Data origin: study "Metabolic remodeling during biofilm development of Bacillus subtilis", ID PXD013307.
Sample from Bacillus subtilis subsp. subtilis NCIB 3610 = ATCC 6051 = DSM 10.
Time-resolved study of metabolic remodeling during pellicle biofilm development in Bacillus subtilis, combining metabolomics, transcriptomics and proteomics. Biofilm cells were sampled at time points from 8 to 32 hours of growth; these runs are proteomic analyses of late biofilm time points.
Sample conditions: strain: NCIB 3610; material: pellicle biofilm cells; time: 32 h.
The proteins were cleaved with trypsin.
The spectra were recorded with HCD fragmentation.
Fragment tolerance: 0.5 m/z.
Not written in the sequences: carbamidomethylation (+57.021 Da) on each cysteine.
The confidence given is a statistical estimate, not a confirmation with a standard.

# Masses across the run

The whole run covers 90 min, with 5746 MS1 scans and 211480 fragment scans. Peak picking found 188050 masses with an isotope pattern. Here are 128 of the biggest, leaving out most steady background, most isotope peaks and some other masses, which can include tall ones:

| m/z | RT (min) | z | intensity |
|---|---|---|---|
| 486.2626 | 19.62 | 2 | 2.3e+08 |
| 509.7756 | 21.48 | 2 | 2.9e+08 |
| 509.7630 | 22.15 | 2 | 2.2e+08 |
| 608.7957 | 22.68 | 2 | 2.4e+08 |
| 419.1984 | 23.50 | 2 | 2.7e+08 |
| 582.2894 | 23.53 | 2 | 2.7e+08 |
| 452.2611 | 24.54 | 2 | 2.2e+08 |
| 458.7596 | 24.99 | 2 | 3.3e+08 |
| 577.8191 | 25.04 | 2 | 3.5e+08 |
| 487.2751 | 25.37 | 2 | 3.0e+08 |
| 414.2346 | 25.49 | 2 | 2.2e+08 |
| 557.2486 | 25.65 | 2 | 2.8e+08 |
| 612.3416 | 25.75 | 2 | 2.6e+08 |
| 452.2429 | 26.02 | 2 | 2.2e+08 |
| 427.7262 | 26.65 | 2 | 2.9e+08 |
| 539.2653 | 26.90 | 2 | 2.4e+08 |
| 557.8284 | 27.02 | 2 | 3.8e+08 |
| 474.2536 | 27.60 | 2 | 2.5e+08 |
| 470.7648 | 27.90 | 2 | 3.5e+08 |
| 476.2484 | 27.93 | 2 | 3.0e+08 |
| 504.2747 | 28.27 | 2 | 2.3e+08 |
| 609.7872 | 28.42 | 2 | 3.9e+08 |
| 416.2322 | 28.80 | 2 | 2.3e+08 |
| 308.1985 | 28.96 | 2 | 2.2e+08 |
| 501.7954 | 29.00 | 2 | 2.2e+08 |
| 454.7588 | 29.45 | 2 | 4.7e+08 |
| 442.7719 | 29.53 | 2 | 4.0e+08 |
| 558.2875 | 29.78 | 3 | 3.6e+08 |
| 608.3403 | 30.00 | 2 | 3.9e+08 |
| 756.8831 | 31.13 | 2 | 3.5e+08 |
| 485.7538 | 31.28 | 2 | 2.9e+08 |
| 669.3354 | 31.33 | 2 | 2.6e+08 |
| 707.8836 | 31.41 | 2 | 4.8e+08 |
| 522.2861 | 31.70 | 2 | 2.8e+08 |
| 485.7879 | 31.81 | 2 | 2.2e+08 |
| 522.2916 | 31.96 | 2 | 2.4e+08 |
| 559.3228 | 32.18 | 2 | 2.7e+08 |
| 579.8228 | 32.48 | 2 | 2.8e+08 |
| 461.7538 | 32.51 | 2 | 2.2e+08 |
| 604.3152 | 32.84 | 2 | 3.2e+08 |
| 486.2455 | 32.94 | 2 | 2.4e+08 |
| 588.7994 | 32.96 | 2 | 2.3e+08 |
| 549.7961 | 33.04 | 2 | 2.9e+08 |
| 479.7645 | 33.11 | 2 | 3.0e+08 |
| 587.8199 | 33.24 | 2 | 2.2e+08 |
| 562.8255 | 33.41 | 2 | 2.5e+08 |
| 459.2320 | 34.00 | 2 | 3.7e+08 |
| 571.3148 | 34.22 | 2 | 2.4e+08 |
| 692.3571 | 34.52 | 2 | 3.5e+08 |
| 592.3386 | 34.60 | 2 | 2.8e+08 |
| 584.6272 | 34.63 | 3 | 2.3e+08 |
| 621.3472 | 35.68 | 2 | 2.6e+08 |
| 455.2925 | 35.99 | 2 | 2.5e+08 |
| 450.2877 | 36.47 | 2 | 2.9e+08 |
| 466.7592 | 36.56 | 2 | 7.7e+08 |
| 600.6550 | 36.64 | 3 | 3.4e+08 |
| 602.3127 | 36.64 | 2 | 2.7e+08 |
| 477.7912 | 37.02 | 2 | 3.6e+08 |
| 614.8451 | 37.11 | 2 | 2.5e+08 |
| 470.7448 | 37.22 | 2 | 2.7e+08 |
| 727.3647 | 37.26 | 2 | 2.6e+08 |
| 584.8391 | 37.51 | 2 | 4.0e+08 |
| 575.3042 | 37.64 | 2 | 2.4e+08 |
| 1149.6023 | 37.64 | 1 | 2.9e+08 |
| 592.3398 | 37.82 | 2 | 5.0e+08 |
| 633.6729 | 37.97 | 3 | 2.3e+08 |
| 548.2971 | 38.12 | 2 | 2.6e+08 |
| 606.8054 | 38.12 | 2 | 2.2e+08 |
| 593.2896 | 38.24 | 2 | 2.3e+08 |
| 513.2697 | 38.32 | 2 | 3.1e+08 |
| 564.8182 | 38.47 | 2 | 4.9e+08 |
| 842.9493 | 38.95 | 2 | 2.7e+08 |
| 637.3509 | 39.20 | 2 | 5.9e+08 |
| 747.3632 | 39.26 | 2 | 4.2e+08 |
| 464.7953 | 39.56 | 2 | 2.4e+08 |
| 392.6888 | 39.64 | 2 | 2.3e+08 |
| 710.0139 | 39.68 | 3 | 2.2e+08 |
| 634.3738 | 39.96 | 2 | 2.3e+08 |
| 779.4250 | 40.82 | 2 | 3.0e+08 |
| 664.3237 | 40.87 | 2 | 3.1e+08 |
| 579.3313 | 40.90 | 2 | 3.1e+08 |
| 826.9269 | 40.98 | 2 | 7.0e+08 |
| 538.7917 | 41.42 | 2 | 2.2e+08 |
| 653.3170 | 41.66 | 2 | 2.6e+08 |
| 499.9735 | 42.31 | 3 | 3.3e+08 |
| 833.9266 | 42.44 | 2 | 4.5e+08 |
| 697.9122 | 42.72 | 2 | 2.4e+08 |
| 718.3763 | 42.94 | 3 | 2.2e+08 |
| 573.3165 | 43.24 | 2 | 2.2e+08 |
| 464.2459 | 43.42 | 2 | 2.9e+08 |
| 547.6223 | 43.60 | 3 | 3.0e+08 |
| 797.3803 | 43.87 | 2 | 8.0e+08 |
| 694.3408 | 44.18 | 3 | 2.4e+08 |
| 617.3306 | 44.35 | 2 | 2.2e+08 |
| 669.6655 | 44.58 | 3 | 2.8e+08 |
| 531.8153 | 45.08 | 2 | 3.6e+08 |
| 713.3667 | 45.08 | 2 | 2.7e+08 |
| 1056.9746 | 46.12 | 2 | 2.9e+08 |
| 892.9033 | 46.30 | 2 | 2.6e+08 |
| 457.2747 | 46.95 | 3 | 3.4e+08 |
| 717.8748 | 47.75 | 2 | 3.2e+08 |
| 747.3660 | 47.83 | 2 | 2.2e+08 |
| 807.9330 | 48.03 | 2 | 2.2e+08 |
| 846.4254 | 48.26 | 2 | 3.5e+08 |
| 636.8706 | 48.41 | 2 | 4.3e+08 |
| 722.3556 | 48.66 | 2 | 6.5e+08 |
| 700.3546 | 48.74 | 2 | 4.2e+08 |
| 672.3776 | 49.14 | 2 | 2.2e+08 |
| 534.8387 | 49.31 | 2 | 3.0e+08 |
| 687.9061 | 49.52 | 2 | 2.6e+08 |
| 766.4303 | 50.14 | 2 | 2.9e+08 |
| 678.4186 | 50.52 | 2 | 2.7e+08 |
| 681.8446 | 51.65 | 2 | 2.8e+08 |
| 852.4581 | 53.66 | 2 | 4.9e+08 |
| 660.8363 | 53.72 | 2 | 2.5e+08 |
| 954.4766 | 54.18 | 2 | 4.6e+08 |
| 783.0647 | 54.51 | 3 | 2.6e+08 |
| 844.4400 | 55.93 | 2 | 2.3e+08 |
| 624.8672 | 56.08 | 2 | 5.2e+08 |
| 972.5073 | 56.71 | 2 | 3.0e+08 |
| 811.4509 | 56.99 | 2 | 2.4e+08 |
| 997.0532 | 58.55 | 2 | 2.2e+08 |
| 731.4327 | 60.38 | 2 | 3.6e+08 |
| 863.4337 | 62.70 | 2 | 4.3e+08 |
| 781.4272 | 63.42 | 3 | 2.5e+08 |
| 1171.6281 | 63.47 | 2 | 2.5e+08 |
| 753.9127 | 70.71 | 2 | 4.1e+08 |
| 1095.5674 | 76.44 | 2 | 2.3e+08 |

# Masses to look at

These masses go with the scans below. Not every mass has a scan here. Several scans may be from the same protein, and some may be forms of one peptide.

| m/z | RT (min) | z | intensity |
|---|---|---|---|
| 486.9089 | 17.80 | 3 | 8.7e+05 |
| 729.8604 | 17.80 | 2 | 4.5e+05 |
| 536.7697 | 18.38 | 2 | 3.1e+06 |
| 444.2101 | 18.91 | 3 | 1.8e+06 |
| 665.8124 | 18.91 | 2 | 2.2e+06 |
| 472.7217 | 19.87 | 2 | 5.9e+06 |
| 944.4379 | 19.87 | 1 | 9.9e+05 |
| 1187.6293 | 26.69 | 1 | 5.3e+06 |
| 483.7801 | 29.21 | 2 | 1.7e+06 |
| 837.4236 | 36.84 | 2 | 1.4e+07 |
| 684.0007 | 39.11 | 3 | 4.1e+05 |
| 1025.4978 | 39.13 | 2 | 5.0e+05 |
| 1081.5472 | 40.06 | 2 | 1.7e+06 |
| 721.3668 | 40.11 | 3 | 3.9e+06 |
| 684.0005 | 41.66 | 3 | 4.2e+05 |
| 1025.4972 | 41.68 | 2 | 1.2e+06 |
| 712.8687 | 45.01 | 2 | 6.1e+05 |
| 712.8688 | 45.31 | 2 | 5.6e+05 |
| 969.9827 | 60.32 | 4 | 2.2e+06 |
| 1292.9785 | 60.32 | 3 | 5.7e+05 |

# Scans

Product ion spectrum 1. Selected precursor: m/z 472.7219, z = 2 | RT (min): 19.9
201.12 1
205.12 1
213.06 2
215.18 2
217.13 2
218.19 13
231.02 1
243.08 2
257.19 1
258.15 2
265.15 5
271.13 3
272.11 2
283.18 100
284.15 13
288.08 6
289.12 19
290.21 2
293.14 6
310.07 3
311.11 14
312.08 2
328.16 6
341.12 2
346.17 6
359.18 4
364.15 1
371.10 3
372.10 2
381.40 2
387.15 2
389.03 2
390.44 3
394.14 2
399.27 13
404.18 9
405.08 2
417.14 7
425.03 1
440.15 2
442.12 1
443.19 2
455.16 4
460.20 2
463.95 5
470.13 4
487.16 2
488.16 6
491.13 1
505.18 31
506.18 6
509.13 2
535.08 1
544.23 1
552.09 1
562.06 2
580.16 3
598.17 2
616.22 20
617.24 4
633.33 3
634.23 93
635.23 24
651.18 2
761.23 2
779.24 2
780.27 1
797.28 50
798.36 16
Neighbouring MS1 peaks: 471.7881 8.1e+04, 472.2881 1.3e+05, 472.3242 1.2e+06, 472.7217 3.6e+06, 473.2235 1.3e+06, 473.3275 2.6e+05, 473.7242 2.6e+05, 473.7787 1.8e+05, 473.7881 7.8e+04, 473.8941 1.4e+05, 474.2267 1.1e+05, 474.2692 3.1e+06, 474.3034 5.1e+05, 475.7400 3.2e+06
Best hit: FYETDAAK (prob. 0.99)
Protein: Stage II sporulation protein Q (spoIIQ, P71044)
Labelled peaks: 218.19 is y2, 289.12 is y3, 404.18 is y4, 505.18 is y5, 634.23 is y6, 797.28 is y7, 399.27 is y7^2, 311.11 is b2, 271.13 is y3-H2O, 488.16 is y5-NH3, 616.22 is y6-H2O, 779.24 is y7-H2O, 293.14 is b2-H2O, 283.18 is a2, 405.08 is y4 iso1, 506.18 is y5 iso1, 635.23 is y6 iso1

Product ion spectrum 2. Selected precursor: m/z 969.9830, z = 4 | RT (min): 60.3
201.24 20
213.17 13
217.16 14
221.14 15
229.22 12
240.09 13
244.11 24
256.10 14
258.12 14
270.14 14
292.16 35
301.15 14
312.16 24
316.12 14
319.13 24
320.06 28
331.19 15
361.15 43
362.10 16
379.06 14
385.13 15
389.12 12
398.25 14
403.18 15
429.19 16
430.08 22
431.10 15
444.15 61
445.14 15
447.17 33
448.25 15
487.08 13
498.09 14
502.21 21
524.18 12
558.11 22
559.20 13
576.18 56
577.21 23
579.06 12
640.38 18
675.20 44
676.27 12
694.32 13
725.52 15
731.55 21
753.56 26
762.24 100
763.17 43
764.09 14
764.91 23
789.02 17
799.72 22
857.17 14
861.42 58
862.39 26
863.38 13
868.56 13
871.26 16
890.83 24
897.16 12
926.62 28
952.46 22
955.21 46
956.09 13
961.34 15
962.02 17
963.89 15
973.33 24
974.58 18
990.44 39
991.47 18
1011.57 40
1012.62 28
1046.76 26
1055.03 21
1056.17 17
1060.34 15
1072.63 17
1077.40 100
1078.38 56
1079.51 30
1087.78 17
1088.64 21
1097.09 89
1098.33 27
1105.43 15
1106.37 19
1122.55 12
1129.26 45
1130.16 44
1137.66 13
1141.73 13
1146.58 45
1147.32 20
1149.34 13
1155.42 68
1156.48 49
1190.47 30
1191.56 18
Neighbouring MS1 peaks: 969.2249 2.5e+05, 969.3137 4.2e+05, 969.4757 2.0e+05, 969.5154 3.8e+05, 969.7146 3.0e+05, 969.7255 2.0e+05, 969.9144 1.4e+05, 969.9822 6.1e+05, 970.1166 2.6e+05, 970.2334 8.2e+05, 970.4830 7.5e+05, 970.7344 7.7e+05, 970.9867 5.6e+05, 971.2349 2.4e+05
Best hit: AEKDPVLGYVVEVEHADGLSTVYQSLSEVSVEQGDK (prob. 0.99)
Protein: Stage II sporulation protein Q (spoIIQ, P71044)
Labelled peaks: 319.13 is y3, 447.17 is y4, 576.18 is y5, 675.20 is y6, 762.24 is y7, 861.42 is y8, 990.44 is y9, 1077.40 is y10, 1190.47 is y11, 1106.37 is y21^2, 444.15 is b4, 926.62 is b17^2, 955.21 is b18^2, 1011.57 is b19^2, 1055.03 is b20^2, 1105.43 is b21^2, 1155.42 is b22^2, 430.08 is y4-NH3, 524.18 is b5-NH3, 973.33 is b9 or y9-NH3, 445.14 is b4 iso1, 577.21 is y5 iso1, 676.27 is y6 iso1, 763.17 is y7 iso1, 862.39 is y8 iso1, 991.47 is y9 iso1, 1078.38 is y10 iso1, 1191.56 is y11 iso1

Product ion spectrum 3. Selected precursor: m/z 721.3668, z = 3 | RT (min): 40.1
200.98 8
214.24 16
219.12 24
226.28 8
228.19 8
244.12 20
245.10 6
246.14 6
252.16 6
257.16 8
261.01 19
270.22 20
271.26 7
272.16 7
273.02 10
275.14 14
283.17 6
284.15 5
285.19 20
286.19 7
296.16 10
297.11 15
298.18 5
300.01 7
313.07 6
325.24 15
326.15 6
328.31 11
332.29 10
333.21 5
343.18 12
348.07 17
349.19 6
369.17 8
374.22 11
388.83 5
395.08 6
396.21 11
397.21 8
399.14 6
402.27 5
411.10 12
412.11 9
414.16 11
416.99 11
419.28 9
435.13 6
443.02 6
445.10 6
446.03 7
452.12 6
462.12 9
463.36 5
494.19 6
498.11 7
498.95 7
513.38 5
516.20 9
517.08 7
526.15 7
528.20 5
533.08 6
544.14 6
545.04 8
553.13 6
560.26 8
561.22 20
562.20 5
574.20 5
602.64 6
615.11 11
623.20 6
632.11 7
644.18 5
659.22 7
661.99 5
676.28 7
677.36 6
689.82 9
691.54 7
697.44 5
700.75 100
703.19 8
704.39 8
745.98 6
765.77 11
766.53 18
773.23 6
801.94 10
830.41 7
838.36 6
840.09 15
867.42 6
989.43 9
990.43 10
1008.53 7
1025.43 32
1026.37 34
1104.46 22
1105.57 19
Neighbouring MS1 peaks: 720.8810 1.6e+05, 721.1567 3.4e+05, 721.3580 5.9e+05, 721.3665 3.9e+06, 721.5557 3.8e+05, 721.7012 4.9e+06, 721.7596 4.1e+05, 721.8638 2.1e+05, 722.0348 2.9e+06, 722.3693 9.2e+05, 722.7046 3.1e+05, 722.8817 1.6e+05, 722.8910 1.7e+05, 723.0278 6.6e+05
Best hit: SMENVAMPVVDSENVSVVKK (prob. 0.99)
Protein: Stage II sporulation protein Q (spoIIQ, P71044)
Labelled peaks: 275.14 is y2, 374.22 is y3, 560.26 is y5, 989.43 is y9, 1104.46 is y10, 700.75 is y13^2, 765.77 is y14^2, 219.12 is b2, 348.07 is b3, 462.12 is b4, 561.22 is b5, 1008.53 is b19^2, 257.16 is y2-H2O, 200.98 is b2-H2O, 445.10 is b4-NH3, 562.20 is b5 iso1, 1105.57 is y10 iso1

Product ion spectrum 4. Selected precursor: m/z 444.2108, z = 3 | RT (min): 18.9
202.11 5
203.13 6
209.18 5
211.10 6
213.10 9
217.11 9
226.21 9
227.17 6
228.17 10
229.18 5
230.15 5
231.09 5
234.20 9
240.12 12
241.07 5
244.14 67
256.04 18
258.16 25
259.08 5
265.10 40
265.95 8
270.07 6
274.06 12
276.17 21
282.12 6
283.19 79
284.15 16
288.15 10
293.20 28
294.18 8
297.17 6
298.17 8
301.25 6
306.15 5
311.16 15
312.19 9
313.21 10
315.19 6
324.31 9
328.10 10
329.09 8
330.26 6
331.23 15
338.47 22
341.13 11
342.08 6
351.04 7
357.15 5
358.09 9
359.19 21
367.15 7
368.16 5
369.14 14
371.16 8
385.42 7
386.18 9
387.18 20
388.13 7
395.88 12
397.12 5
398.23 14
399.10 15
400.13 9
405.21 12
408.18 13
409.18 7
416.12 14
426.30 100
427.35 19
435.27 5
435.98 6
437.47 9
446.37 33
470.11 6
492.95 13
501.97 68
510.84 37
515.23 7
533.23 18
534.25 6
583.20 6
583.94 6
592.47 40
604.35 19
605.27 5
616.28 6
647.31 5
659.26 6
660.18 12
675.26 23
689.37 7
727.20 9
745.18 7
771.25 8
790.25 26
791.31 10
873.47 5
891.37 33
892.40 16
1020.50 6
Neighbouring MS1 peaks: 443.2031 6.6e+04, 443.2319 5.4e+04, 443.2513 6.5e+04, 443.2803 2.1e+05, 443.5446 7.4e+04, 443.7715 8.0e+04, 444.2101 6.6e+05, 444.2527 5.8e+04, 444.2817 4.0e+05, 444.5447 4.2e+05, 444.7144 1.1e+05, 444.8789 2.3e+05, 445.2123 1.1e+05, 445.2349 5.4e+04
Relative to scan 1, this peptide measures about 386.18 Da heavier. Recurring here: that scan's b2. Moved by the same mass: that scan's y2 to 604.35 (y5 here), y3 to 675.26 (y6 here), y4 to 790.25 (y7 here), y5 to 891.37 (y8 here), y6 to 1020.50 (y9 here).
Best hit: FYETDAAKEEK (prob. 0.99)
Protein: Stage II sporulation protein Q (spoIIQ, P71044)
Labelled peaks: 276.17 is y2, 405.21 is y3, 533.23 is y4, 604.35 is y5, 675.26 is y6, 338.47 is y6^2, 790.25 is y7, 395.88 is y7^2, 891.37 is y8, 446.37 is y8^2, 1020.50 is y9, 510.84 is y9^2, 592.47 is y10^2, 311.16 is b2, 727.20 is b6, 515.23 is y4-H2O, 283.19 is a2, 534.25 is y4 iso1, 605.27 is y5 iso1, 791.31 is y7 iso1, 892.40 is y8 iso1

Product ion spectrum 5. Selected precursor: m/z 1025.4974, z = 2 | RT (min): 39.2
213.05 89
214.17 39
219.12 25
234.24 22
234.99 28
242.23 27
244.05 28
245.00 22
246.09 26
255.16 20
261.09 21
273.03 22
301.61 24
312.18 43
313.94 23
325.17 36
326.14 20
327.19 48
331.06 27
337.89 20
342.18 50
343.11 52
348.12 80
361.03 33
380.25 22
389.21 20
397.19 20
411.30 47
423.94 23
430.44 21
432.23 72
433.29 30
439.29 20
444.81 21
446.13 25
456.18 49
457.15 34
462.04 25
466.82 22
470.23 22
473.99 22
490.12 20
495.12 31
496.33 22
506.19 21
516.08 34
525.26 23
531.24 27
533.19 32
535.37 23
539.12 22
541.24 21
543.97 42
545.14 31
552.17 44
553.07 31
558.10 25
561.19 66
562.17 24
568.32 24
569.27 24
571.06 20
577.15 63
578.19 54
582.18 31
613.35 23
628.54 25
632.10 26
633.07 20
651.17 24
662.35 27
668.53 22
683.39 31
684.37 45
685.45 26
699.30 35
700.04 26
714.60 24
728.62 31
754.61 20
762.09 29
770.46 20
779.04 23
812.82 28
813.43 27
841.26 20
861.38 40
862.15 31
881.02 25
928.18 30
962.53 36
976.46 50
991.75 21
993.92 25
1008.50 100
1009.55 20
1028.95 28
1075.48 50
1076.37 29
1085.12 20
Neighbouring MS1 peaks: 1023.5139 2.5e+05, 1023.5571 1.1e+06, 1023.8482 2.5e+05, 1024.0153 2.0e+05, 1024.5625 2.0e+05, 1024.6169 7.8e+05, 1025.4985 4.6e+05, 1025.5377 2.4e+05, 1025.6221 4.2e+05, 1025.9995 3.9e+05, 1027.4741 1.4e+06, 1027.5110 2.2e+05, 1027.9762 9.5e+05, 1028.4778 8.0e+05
Compared with scan 3, the neutral mass is about 112.10 Da lighter. The peaks in common include that scan's b2, b3, b4 and b5.
Best hit: SMENVAM[Oxidation]PVVDSENVSVVK (prob. 0.90)
Protein: Stage II sporulation protein Q (spoIIQ, P71044)
Labelled peaks: 246.09 is y2, 432.23 is y4, 531.24 is y5, 861.38 is y8, 976.46 is y9, 1075.48 is y10, 219.12 is b2, 348.12 is b3, 462.04 is b4, 561.19 is b5, 632.10 is b6, 327.19 is y3-H2O, 562.17 is b5 iso1, 1076.37 is y10 iso1

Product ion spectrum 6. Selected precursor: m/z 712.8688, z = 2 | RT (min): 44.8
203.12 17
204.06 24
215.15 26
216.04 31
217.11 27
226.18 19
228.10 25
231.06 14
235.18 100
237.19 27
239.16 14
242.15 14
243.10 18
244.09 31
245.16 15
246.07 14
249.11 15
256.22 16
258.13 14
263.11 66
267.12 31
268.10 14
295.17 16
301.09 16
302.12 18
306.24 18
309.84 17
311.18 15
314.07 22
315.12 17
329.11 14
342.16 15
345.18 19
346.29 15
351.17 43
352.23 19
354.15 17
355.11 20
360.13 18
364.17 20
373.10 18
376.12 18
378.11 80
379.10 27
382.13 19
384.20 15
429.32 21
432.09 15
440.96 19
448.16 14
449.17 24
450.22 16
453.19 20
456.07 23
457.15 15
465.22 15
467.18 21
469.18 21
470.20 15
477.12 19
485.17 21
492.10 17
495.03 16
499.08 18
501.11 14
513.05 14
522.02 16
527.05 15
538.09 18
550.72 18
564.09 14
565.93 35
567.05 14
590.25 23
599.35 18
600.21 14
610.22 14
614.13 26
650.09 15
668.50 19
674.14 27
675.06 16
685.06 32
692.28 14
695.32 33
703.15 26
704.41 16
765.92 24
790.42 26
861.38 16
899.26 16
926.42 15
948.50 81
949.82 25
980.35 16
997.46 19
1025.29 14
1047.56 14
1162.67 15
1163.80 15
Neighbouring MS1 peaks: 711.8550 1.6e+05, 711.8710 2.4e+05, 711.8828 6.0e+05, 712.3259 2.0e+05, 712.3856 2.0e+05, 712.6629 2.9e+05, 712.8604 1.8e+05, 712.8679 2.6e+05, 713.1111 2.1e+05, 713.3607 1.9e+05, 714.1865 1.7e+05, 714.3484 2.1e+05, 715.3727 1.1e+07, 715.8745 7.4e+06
Best hit: DFDVSASLSGTVVK (prob. 0.99)
Protein: Stage II sporulation protein Q (spoIIQ, P71044)
Labelled peaks: 345.18 is y3, 590.25 is y6, 790.42 is y8, 861.38 is y9, 948.50 is y10, 1047.56 is y11, 1162.67 is y12, 263.11 is b2, 378.11 is b3, 477.12 is b4, 564.09 is b5, 228.10 is y2-H2O, 360.13 is b3-H2O, 235.18 is a2, 449.17 is a4, 379.10 is b3 iso1

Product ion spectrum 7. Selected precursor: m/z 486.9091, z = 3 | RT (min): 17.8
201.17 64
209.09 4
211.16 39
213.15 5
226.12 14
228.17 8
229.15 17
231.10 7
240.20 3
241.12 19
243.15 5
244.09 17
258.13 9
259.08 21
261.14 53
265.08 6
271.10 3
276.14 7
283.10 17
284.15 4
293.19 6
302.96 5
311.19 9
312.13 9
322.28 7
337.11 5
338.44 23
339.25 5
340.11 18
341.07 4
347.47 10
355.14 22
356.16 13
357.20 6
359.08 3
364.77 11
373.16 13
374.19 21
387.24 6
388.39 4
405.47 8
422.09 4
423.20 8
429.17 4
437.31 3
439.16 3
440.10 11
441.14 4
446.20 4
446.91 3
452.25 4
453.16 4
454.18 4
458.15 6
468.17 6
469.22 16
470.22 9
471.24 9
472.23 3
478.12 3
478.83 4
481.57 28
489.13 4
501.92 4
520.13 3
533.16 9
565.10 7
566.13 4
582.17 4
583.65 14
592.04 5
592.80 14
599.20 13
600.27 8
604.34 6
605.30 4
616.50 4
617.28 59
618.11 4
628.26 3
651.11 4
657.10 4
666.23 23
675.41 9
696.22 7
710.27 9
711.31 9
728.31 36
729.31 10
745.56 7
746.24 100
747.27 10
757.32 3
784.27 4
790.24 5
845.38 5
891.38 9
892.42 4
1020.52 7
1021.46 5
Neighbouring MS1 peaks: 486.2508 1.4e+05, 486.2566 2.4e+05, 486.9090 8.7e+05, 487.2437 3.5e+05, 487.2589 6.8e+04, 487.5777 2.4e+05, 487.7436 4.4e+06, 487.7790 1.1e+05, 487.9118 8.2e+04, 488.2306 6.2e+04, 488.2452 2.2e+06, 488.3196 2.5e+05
Relative to scan 4, this peptide measures about 128.09 Da heavier. Recurring here: scan 4's y4, y5, y6, y6^2, y8 and y9. Shifted by that mass: scan 4's b2 to 439.16 (b3 here).
Best hit: KFYETDAAKEEK (prob. 0.99)
Protein: Stage II sporulation protein Q (spoIIQ, P71044)
Labelled peaks: 533.16 is y4, 604.34 is y5, 675.41 is y6, 338.44 is y6^2, 226.12 is y6^3, 891.38 is y8, 1020.52 is y9, 666.23 is y11^2, 439.16 is b3, 784.27 is b6, 258.13 is b2-H2O or y2-H2O, 259.08 is b2-NH3 or y2-NH3, 892.42 is y8 iso1, 1021.46 is y9 iso1

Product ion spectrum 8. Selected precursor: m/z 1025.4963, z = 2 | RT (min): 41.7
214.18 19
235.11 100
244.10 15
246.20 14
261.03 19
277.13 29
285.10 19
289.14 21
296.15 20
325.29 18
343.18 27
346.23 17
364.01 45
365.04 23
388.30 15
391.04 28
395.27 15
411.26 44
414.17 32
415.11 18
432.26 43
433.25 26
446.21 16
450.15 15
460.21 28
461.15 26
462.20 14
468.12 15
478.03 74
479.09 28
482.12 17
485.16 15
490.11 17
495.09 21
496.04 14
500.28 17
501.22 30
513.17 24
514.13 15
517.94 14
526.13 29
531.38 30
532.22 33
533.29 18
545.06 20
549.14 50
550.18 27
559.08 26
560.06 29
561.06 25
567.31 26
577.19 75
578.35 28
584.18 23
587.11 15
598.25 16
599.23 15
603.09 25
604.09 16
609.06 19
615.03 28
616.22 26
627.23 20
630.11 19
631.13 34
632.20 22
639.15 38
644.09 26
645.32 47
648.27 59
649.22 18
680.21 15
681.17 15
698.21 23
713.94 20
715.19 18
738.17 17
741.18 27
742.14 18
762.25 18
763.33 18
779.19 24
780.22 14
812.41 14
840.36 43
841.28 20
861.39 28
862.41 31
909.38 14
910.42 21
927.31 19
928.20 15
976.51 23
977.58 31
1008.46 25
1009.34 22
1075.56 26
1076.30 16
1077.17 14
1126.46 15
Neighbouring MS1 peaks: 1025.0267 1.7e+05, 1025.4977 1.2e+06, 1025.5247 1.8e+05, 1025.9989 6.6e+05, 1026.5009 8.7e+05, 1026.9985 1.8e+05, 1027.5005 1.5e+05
Same precursor as scan 5, but 3 min later. A modification may sit on another residue here, which would move the fragments between the two sites. Recurring here: that scan's y2, y4, y5, y8, y9 and y10.
Best hit: SM[Oxidation]ENVAMPVVDSENVSVVK (prob. 0.99)
Protein: Stage II sporulation protein Q (spoIIQ, P71044)
Labelled peaks: 246.20 is y2, 432.26 is y4, 531.38 is y5, 645.32 is y6, 861.39 is y8, 976.51 is y9, 1075.56 is y10, 235.11 is b2, 364.01 is b3, 478.03 is b4, 577.19 is b5, 648.27 is b6, 779.19 is b7, 346.23 is b3-H2O, 460.21 is b4-H2O, 560.06 is b5-NH3, 631.13 is b6-NH3, 762.25 is b7-NH3, 450.15 is a4, 479.09 is b4 iso1, 578.35 is b5 iso1, 649.22 is b6 iso1, 780.22 is b7 iso1

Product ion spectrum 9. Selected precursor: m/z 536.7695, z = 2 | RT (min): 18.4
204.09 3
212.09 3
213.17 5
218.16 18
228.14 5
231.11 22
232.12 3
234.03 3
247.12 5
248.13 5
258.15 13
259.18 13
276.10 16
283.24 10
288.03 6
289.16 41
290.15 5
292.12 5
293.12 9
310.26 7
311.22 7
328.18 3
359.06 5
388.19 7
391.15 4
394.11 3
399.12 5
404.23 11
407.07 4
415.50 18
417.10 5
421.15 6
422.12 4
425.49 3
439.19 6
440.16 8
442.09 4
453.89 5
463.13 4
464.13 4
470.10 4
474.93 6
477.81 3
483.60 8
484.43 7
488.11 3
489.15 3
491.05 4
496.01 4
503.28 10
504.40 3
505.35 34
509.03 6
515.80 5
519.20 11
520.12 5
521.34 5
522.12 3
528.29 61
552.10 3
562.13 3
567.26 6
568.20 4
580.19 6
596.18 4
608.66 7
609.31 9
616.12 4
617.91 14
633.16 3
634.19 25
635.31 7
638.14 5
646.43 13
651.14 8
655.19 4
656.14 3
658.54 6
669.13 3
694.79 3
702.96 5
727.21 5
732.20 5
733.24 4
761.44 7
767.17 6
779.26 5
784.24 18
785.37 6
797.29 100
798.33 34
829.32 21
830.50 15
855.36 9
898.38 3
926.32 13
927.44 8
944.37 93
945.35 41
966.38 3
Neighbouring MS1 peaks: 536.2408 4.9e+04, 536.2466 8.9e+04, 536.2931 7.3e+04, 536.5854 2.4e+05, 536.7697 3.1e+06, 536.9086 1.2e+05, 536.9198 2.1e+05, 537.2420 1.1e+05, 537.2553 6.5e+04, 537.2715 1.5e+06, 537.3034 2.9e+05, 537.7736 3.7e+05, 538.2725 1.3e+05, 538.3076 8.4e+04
Relative to scan 1, this peptide measures about 128.10 Da heavier. Shared peaks include scan 1's y2, y3, y4, y5, y6 and y7. Shifted by that mass: that scan's b2 to 439.19 (b3 here).
Best hit: KFYETDAAK (prob. 0.99)
Protein: Stage II sporulation protein Q (spoIIQ, P71044)
Labelled peaks: 218.16 is y2, 289.16 is y3, 404.23 is y4, 505.35 is y5, 634.19 is y6, 797.29 is y7, 944.37 is y8, 276.10 is b2, 439.19 is b3, 784.24 is b6, 855.36 is b7, 926.32 is b8, 779.26 is y7-H2O, 258.15 is b2-H2O, 421.15 is b3-H2O, 635.31 is y6 iso1, 785.37 is b6 iso1, 798.33 is y7 iso1, 945.35 is y8 iso1

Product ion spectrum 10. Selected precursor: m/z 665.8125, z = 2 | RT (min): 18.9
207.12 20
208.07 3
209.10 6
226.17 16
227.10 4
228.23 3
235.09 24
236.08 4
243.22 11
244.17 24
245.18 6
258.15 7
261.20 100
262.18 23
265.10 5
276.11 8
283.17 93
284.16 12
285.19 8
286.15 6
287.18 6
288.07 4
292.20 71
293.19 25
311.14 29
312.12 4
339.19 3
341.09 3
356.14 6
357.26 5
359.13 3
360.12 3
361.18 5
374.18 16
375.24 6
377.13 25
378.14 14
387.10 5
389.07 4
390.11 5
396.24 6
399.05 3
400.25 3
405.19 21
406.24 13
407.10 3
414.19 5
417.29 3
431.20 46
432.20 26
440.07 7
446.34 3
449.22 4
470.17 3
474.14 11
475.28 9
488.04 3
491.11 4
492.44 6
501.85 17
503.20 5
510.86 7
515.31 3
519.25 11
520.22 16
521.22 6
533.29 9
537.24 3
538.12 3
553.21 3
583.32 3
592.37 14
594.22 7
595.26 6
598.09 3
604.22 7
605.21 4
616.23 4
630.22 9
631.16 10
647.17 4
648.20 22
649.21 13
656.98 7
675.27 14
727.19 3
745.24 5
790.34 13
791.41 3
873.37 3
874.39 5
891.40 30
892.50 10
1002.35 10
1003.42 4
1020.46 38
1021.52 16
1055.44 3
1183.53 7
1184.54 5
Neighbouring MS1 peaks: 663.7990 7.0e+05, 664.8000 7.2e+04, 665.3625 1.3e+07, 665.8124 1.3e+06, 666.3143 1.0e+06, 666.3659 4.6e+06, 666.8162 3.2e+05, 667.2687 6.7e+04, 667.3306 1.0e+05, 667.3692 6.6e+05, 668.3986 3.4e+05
The same neutral mass as scan 4, in a different charge state and at about the same time. Shared peaks include that scan's y3, y4, y5, y6, y7, y8, y9 and y10^2.
Best hit: FYETDAAKEEK (prob. 0.99)
Protein: Stage II sporulation protein Q (spoIIQ, P71044)
Labelled peaks: 276.11 is y2, 405.19 is y3, 533.29 is y4, 604.22 is y5, 675.27 is y6, 790.34 is y7, 891.40 is y8, 1020.46 is y9, 1183.53 is y10, 592.37 is y10^2, 311.14 is b2, 440.07 is b3, 727.19 is b6, 1055.44 is b9, 258.15 is y2-H2O, 515.31 is y4-H2O, 873.37 is y8-H2O, 874.39 is y8-NH3, 501.85 is y9-H2O^2, 283.17 is a2, 791.41 is y7 iso1, 892.50 is y8 iso1, 1021.52 is y9 iso1

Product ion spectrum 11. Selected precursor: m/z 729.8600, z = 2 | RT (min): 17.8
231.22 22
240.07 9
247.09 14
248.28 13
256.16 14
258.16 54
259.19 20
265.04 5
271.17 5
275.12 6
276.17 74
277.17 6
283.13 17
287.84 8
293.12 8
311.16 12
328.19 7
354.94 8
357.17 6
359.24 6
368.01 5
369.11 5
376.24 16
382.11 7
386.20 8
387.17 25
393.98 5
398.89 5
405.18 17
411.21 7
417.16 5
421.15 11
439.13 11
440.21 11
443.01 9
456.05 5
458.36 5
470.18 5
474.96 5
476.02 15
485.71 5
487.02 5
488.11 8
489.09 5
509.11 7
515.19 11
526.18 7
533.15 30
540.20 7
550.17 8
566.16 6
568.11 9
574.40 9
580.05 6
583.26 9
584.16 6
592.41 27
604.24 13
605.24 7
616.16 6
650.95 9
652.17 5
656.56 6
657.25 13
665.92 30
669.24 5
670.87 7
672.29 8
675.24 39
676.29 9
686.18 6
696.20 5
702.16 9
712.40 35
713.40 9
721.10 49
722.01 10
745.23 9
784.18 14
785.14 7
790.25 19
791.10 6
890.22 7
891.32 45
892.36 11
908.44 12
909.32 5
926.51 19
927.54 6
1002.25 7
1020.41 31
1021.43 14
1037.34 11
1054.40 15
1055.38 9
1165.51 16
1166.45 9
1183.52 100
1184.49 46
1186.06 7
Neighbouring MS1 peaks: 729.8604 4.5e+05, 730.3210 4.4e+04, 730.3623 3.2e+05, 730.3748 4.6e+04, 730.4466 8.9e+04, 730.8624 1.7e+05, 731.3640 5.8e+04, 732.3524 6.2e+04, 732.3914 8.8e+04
The same neutral mass as scan 7, in a different charge state and at about the same time. Shared peaks include that scan's b3, b6, y4, y5, y6, y8, y9 and y11^2.
Best hit: KFYETDAAKEEK (prob. 0.99)
Protein: Stage II sporulation protein Q (spoIIQ, P71044)
Labelled peaks: 405.18 is y3, 533.15 is y4, 604.24 is y5, 675.24 is y6, 790.25 is y7, 891.32 is y8, 1020.41 is y9, 1183.52 is y10, 665.92 is y11^2, 439.13 is b3, 568.11 is b4, 669.24 is b5, 784.18 is b6, 926.51 is b8, 1054.40 is b9, 515.19 is y4-H2O, 258.16 is b2-H2O, 421.15 is b3-H2O, 550.17 is b4-H2O, 908.44 is b8-H2O, 1037.34 is b9-NH3, 411.21 is a3, 540.20 is a4, 276.17 is y2 or b2, 592.41 is y10^2 or b10^2, 1165.51 is b10-H2O or y10-H2O, 721.10 is prec-H2O^2, 676.29 is y6 iso1, 785.14 is b6 iso1, 791.10 is y7 iso1, 892.36 is y8 iso1, 927.54 is b8 iso1, 1021.43 is y9 iso1, 1055.38 is b9 iso1, 1184.49 is y10 iso1

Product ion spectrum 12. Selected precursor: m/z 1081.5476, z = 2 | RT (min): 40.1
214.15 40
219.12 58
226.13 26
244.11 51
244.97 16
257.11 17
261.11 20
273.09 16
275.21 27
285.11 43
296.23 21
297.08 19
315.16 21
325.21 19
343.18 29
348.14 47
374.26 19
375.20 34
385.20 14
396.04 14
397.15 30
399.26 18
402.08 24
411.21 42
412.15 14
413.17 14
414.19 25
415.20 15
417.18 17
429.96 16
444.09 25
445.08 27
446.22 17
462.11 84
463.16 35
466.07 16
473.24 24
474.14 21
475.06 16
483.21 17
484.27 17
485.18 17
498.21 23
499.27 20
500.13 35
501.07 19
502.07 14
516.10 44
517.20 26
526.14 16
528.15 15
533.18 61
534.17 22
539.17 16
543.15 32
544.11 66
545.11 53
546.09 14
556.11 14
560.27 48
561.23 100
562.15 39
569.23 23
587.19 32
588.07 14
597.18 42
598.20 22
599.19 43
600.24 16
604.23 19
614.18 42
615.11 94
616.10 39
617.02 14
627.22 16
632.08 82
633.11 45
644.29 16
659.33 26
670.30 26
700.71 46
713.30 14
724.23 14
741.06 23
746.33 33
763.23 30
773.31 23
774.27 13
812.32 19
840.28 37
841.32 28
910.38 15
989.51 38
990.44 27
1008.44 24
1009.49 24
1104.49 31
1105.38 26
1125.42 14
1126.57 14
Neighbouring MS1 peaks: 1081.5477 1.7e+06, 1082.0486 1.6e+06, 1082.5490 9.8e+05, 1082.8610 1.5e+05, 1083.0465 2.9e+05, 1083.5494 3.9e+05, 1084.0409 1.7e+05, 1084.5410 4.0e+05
The same neutral mass as scan 3, in a different charge state and at about the same time. Recurring here: scan 3's b3, b4, b5, y2, y3, y5, y9 and y10.
Best hit: SMENVAMPVVDSENVSVVKK (prob. 0.99)
Protein: Stage II sporulation protein Q (spoIIQ, P71044)
Labelled peaks: 275.21 is y2, 374.26 is y3, 473.24 is y4, 560.27 is y5, 659.33 is y6, 773.31 is y7, 989.51 is y9, 1104.49 is y10, 219.12 is b2, 348.14 is b3, 462.11 is b4, 561.23 is b5, 632.08 is b6, 763.23 is b7, 257.11 is y2-H2O, 444.09 is b4-H2O, 445.08 is b4-NH3, 543.15 is b5-H2O, 614.18 is b6-H2O, 615.11 is b6-NH3, 746.33 is b7-NH3, 604.23 is a6, 463.16 is b4 iso1, 562.15 is b5 iso1, 616.10 is b6-NH3 iso1, 633.11 is b6 iso1, 774.27 is y7 iso1, 990.44 is y9 iso1, 1105.38 is y10 iso1

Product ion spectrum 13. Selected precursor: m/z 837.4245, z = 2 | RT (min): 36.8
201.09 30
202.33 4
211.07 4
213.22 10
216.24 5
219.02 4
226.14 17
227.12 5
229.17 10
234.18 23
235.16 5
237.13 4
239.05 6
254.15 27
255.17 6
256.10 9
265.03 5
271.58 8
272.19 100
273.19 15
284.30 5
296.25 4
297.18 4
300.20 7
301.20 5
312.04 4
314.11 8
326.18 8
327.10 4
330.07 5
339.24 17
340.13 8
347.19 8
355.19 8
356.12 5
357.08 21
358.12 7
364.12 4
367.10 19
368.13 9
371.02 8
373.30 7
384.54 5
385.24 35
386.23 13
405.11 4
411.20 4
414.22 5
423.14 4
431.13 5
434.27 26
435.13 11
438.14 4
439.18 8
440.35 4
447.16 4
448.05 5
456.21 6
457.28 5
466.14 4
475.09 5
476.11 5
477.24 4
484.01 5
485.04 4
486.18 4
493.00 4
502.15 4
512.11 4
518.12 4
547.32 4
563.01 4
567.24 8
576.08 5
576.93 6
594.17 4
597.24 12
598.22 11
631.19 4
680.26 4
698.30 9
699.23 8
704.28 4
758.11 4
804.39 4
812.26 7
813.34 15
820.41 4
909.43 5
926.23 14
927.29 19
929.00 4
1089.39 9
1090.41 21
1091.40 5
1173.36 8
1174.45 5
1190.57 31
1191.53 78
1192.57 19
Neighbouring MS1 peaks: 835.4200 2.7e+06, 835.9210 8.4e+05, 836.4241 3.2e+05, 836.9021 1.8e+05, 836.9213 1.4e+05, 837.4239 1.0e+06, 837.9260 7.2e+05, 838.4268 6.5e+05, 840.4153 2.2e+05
Best hit: EAALVTYNNTYSLSK (prob. 0.99)
Protein: Stage II sporulation protein Q (spoIIQ, P71044)
Labelled peaks: 234.18 is y2, 347.19 is y3, 434.27 is y4, 597.24 is y5, 698.30 is y6, 1089.39 is y9, 1190.57 is y10, 201.09 is b2, 272.19 is b3, 385.24 is b4, 909.43 is y8-NH3, 254.15 is b3-H2O, 367.10 is b4-H2O, 567.24 is b6-H2O, 456.21 is a5, 386.23 is b4 iso1

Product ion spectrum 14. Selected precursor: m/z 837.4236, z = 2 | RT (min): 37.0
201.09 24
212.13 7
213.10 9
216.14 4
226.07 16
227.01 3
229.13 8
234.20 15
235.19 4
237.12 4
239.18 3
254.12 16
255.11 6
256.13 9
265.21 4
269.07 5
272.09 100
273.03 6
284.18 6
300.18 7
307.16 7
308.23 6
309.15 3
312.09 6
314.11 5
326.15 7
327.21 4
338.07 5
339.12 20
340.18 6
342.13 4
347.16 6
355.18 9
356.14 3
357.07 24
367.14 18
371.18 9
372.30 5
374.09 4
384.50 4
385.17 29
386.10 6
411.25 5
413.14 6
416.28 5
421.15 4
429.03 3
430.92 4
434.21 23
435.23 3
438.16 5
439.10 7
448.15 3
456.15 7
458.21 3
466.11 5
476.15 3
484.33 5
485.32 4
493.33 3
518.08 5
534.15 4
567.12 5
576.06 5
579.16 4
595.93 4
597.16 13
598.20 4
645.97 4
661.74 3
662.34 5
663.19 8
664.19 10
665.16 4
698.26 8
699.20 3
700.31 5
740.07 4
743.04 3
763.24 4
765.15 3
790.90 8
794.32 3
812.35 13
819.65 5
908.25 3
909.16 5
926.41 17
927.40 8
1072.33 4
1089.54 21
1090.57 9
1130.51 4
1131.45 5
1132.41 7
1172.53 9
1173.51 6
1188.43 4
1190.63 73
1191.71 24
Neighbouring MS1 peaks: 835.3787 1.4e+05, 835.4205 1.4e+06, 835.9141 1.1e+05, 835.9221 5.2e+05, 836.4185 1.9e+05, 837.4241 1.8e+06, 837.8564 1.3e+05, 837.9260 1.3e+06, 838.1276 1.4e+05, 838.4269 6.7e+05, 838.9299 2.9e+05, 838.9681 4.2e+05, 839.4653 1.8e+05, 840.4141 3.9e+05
The same precursor as scan 13 and at about the same time. Recurring here: scan 13's b4, y2, y3, y4, y5, y6, y9 and y10.
Best hit: EAALVTYNNTYSLSK (prob. 0.99)
Protein: Stage II sporulation protein Q (spoIIQ, P71044)
Labelled peaks: 234.20 is y2, 347.16 is y3, 434.21 is y4, 597.16 is y5, 698.26 is y6, 812.35 is y7, 926.41 is y8, 1089.54 is y9, 1190.63 is y10, 201.09 is b2, 272.09 is b3, 385.17 is b4, 484.33 is b5, 216.14 is y2-H2O, 794.32 is y7-H2O, 1172.53 is y10-H2O, 254.12 is b3-H2O, 367.14 is b4-H2O, 456.15 is a5, 386.10 is b4 iso1, 435.23 is y4 iso1, 598.20 is y5 iso1, 699.20 is y6 iso1, 927.40 is y8 iso1, 1090.57 is y9 iso1, 1191.71 is y10 iso1

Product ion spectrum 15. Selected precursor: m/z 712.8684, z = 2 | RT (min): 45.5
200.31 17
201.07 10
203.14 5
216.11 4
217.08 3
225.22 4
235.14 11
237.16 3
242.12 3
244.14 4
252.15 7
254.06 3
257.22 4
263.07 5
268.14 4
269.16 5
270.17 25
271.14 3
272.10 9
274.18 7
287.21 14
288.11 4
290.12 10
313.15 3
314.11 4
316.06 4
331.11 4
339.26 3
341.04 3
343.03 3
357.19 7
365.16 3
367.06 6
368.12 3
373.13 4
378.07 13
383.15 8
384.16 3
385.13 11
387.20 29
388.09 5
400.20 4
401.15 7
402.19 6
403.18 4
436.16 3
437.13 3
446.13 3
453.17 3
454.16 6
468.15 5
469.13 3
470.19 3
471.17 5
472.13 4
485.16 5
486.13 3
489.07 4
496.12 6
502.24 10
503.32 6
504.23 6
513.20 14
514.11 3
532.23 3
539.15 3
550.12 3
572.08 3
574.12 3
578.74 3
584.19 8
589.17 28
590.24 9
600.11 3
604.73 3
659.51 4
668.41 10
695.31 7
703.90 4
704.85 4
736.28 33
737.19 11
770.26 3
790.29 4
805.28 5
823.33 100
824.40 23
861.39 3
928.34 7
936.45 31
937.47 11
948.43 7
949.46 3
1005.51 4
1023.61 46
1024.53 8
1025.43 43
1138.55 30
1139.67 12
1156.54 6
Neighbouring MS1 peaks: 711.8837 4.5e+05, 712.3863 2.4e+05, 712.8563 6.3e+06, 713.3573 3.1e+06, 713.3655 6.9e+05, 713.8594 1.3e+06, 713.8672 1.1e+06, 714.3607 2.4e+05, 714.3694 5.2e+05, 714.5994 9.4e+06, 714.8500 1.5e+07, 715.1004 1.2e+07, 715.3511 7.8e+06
Best hit: DFDVSASLSGTVVK (prob. 0.90)
Protein: Stage II sporulation protein Q (spoIIQ, P71044)
Labelled peaks: 263.07 is b2, 378.07 is b3, 235.14 is a2

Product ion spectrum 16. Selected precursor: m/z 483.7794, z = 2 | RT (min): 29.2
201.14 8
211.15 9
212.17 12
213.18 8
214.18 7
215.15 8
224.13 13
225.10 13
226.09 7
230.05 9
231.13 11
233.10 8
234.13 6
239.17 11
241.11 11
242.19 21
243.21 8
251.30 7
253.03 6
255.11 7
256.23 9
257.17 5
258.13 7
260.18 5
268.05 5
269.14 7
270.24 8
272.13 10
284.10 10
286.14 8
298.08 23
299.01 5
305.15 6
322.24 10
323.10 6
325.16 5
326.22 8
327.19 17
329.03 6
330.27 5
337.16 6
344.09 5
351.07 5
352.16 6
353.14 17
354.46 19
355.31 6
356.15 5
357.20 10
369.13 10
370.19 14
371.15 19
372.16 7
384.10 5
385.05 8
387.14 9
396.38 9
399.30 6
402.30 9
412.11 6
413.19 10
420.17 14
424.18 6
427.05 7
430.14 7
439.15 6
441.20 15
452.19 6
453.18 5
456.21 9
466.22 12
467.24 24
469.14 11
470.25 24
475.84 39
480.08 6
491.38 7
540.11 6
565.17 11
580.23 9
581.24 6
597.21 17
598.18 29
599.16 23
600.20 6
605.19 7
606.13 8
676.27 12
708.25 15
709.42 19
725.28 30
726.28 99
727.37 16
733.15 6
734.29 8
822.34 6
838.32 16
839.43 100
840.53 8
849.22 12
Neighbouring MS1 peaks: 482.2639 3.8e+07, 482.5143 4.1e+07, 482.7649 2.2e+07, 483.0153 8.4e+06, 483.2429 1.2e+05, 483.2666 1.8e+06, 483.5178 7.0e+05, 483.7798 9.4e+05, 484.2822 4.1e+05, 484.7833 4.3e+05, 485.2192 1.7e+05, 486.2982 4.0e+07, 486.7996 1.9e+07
Best hit: KLQQFFR (prob. 0.90)
Protein: Stage II sporulation protein Q (spoIIQ, P71044)
Labelled peaks: 322.24 is y2, 469.14 is y3, 597.21 is y4, 725.28 is y5, 838.32 is y6, 242.19 is b2, 370.19 is b3, 452.19 is y3-NH3, 580.23 is y4-NH3, 708.25 is y5-NH3, 224.13 is b2-H2O, 352.16 is b3-H2O, 353.14 is b3-NH3

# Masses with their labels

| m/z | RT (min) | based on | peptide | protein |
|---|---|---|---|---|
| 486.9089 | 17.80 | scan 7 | KFYETDAAKEEK | spoIIQ |
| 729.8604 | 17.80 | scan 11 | KFYETDAAKEEK | spoIIQ |
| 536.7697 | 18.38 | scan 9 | KFYETDAAK | spoIIQ |
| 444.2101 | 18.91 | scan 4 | FYETDAAKEEK | spoIIQ |
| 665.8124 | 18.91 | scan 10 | FYETDAAKEEK | spoIIQ |
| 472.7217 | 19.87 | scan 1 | FYETDAAK | spoIIQ |
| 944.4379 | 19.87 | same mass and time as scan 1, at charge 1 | FYETDAAK | spoIIQ |
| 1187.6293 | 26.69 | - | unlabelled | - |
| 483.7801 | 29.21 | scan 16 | KLQQFFR | spoIIQ |
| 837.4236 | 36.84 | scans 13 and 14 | EAALVTYNNTYSLSK | spoIIQ |
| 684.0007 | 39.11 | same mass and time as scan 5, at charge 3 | SMENVAM[Oxidation]PVVDSENVSVVK | spoIIQ |
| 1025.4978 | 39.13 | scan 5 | SMENVAM[Oxidation]PVVDSENVSVVK | spoIIQ |
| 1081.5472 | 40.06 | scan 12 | SMENVAMPVVDSENVSVVKK | spoIIQ |
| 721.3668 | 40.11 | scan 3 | SMENVAMPVVDSENVSVVKK | spoIIQ |
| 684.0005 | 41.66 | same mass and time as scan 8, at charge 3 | SM[Oxidation]ENVAMPVVDSENVSVVK | spoIIQ |
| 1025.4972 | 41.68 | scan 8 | SM[Oxidation]ENVAMPVVDSENVSVVK | spoIIQ |
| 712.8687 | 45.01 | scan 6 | DFDVSASLSGTVVK | spoIIQ |
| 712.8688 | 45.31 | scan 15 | DFDVSASLSGTVVK | spoIIQ |
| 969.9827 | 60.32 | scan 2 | AEKDPVLGYVVEVEHADGLSTVYQSLSEVSVEQGDK | spoIIQ |
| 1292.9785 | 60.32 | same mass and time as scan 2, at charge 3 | AEKDPVLGYVVEVEHADGLSTVYQSLSEVSVEQGDK | spoIIQ |

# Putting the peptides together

- Scans 1, 2, 3, 4, 5, 6, 7, 8, 9, 10, 11, 12, 13, 14, 15 and 16: 10 peptides of Stage II sporulation protein Q (spoIIQ, P71044). These scans cover residues 13-19, 75-120 and 131-180 of its 283 residues.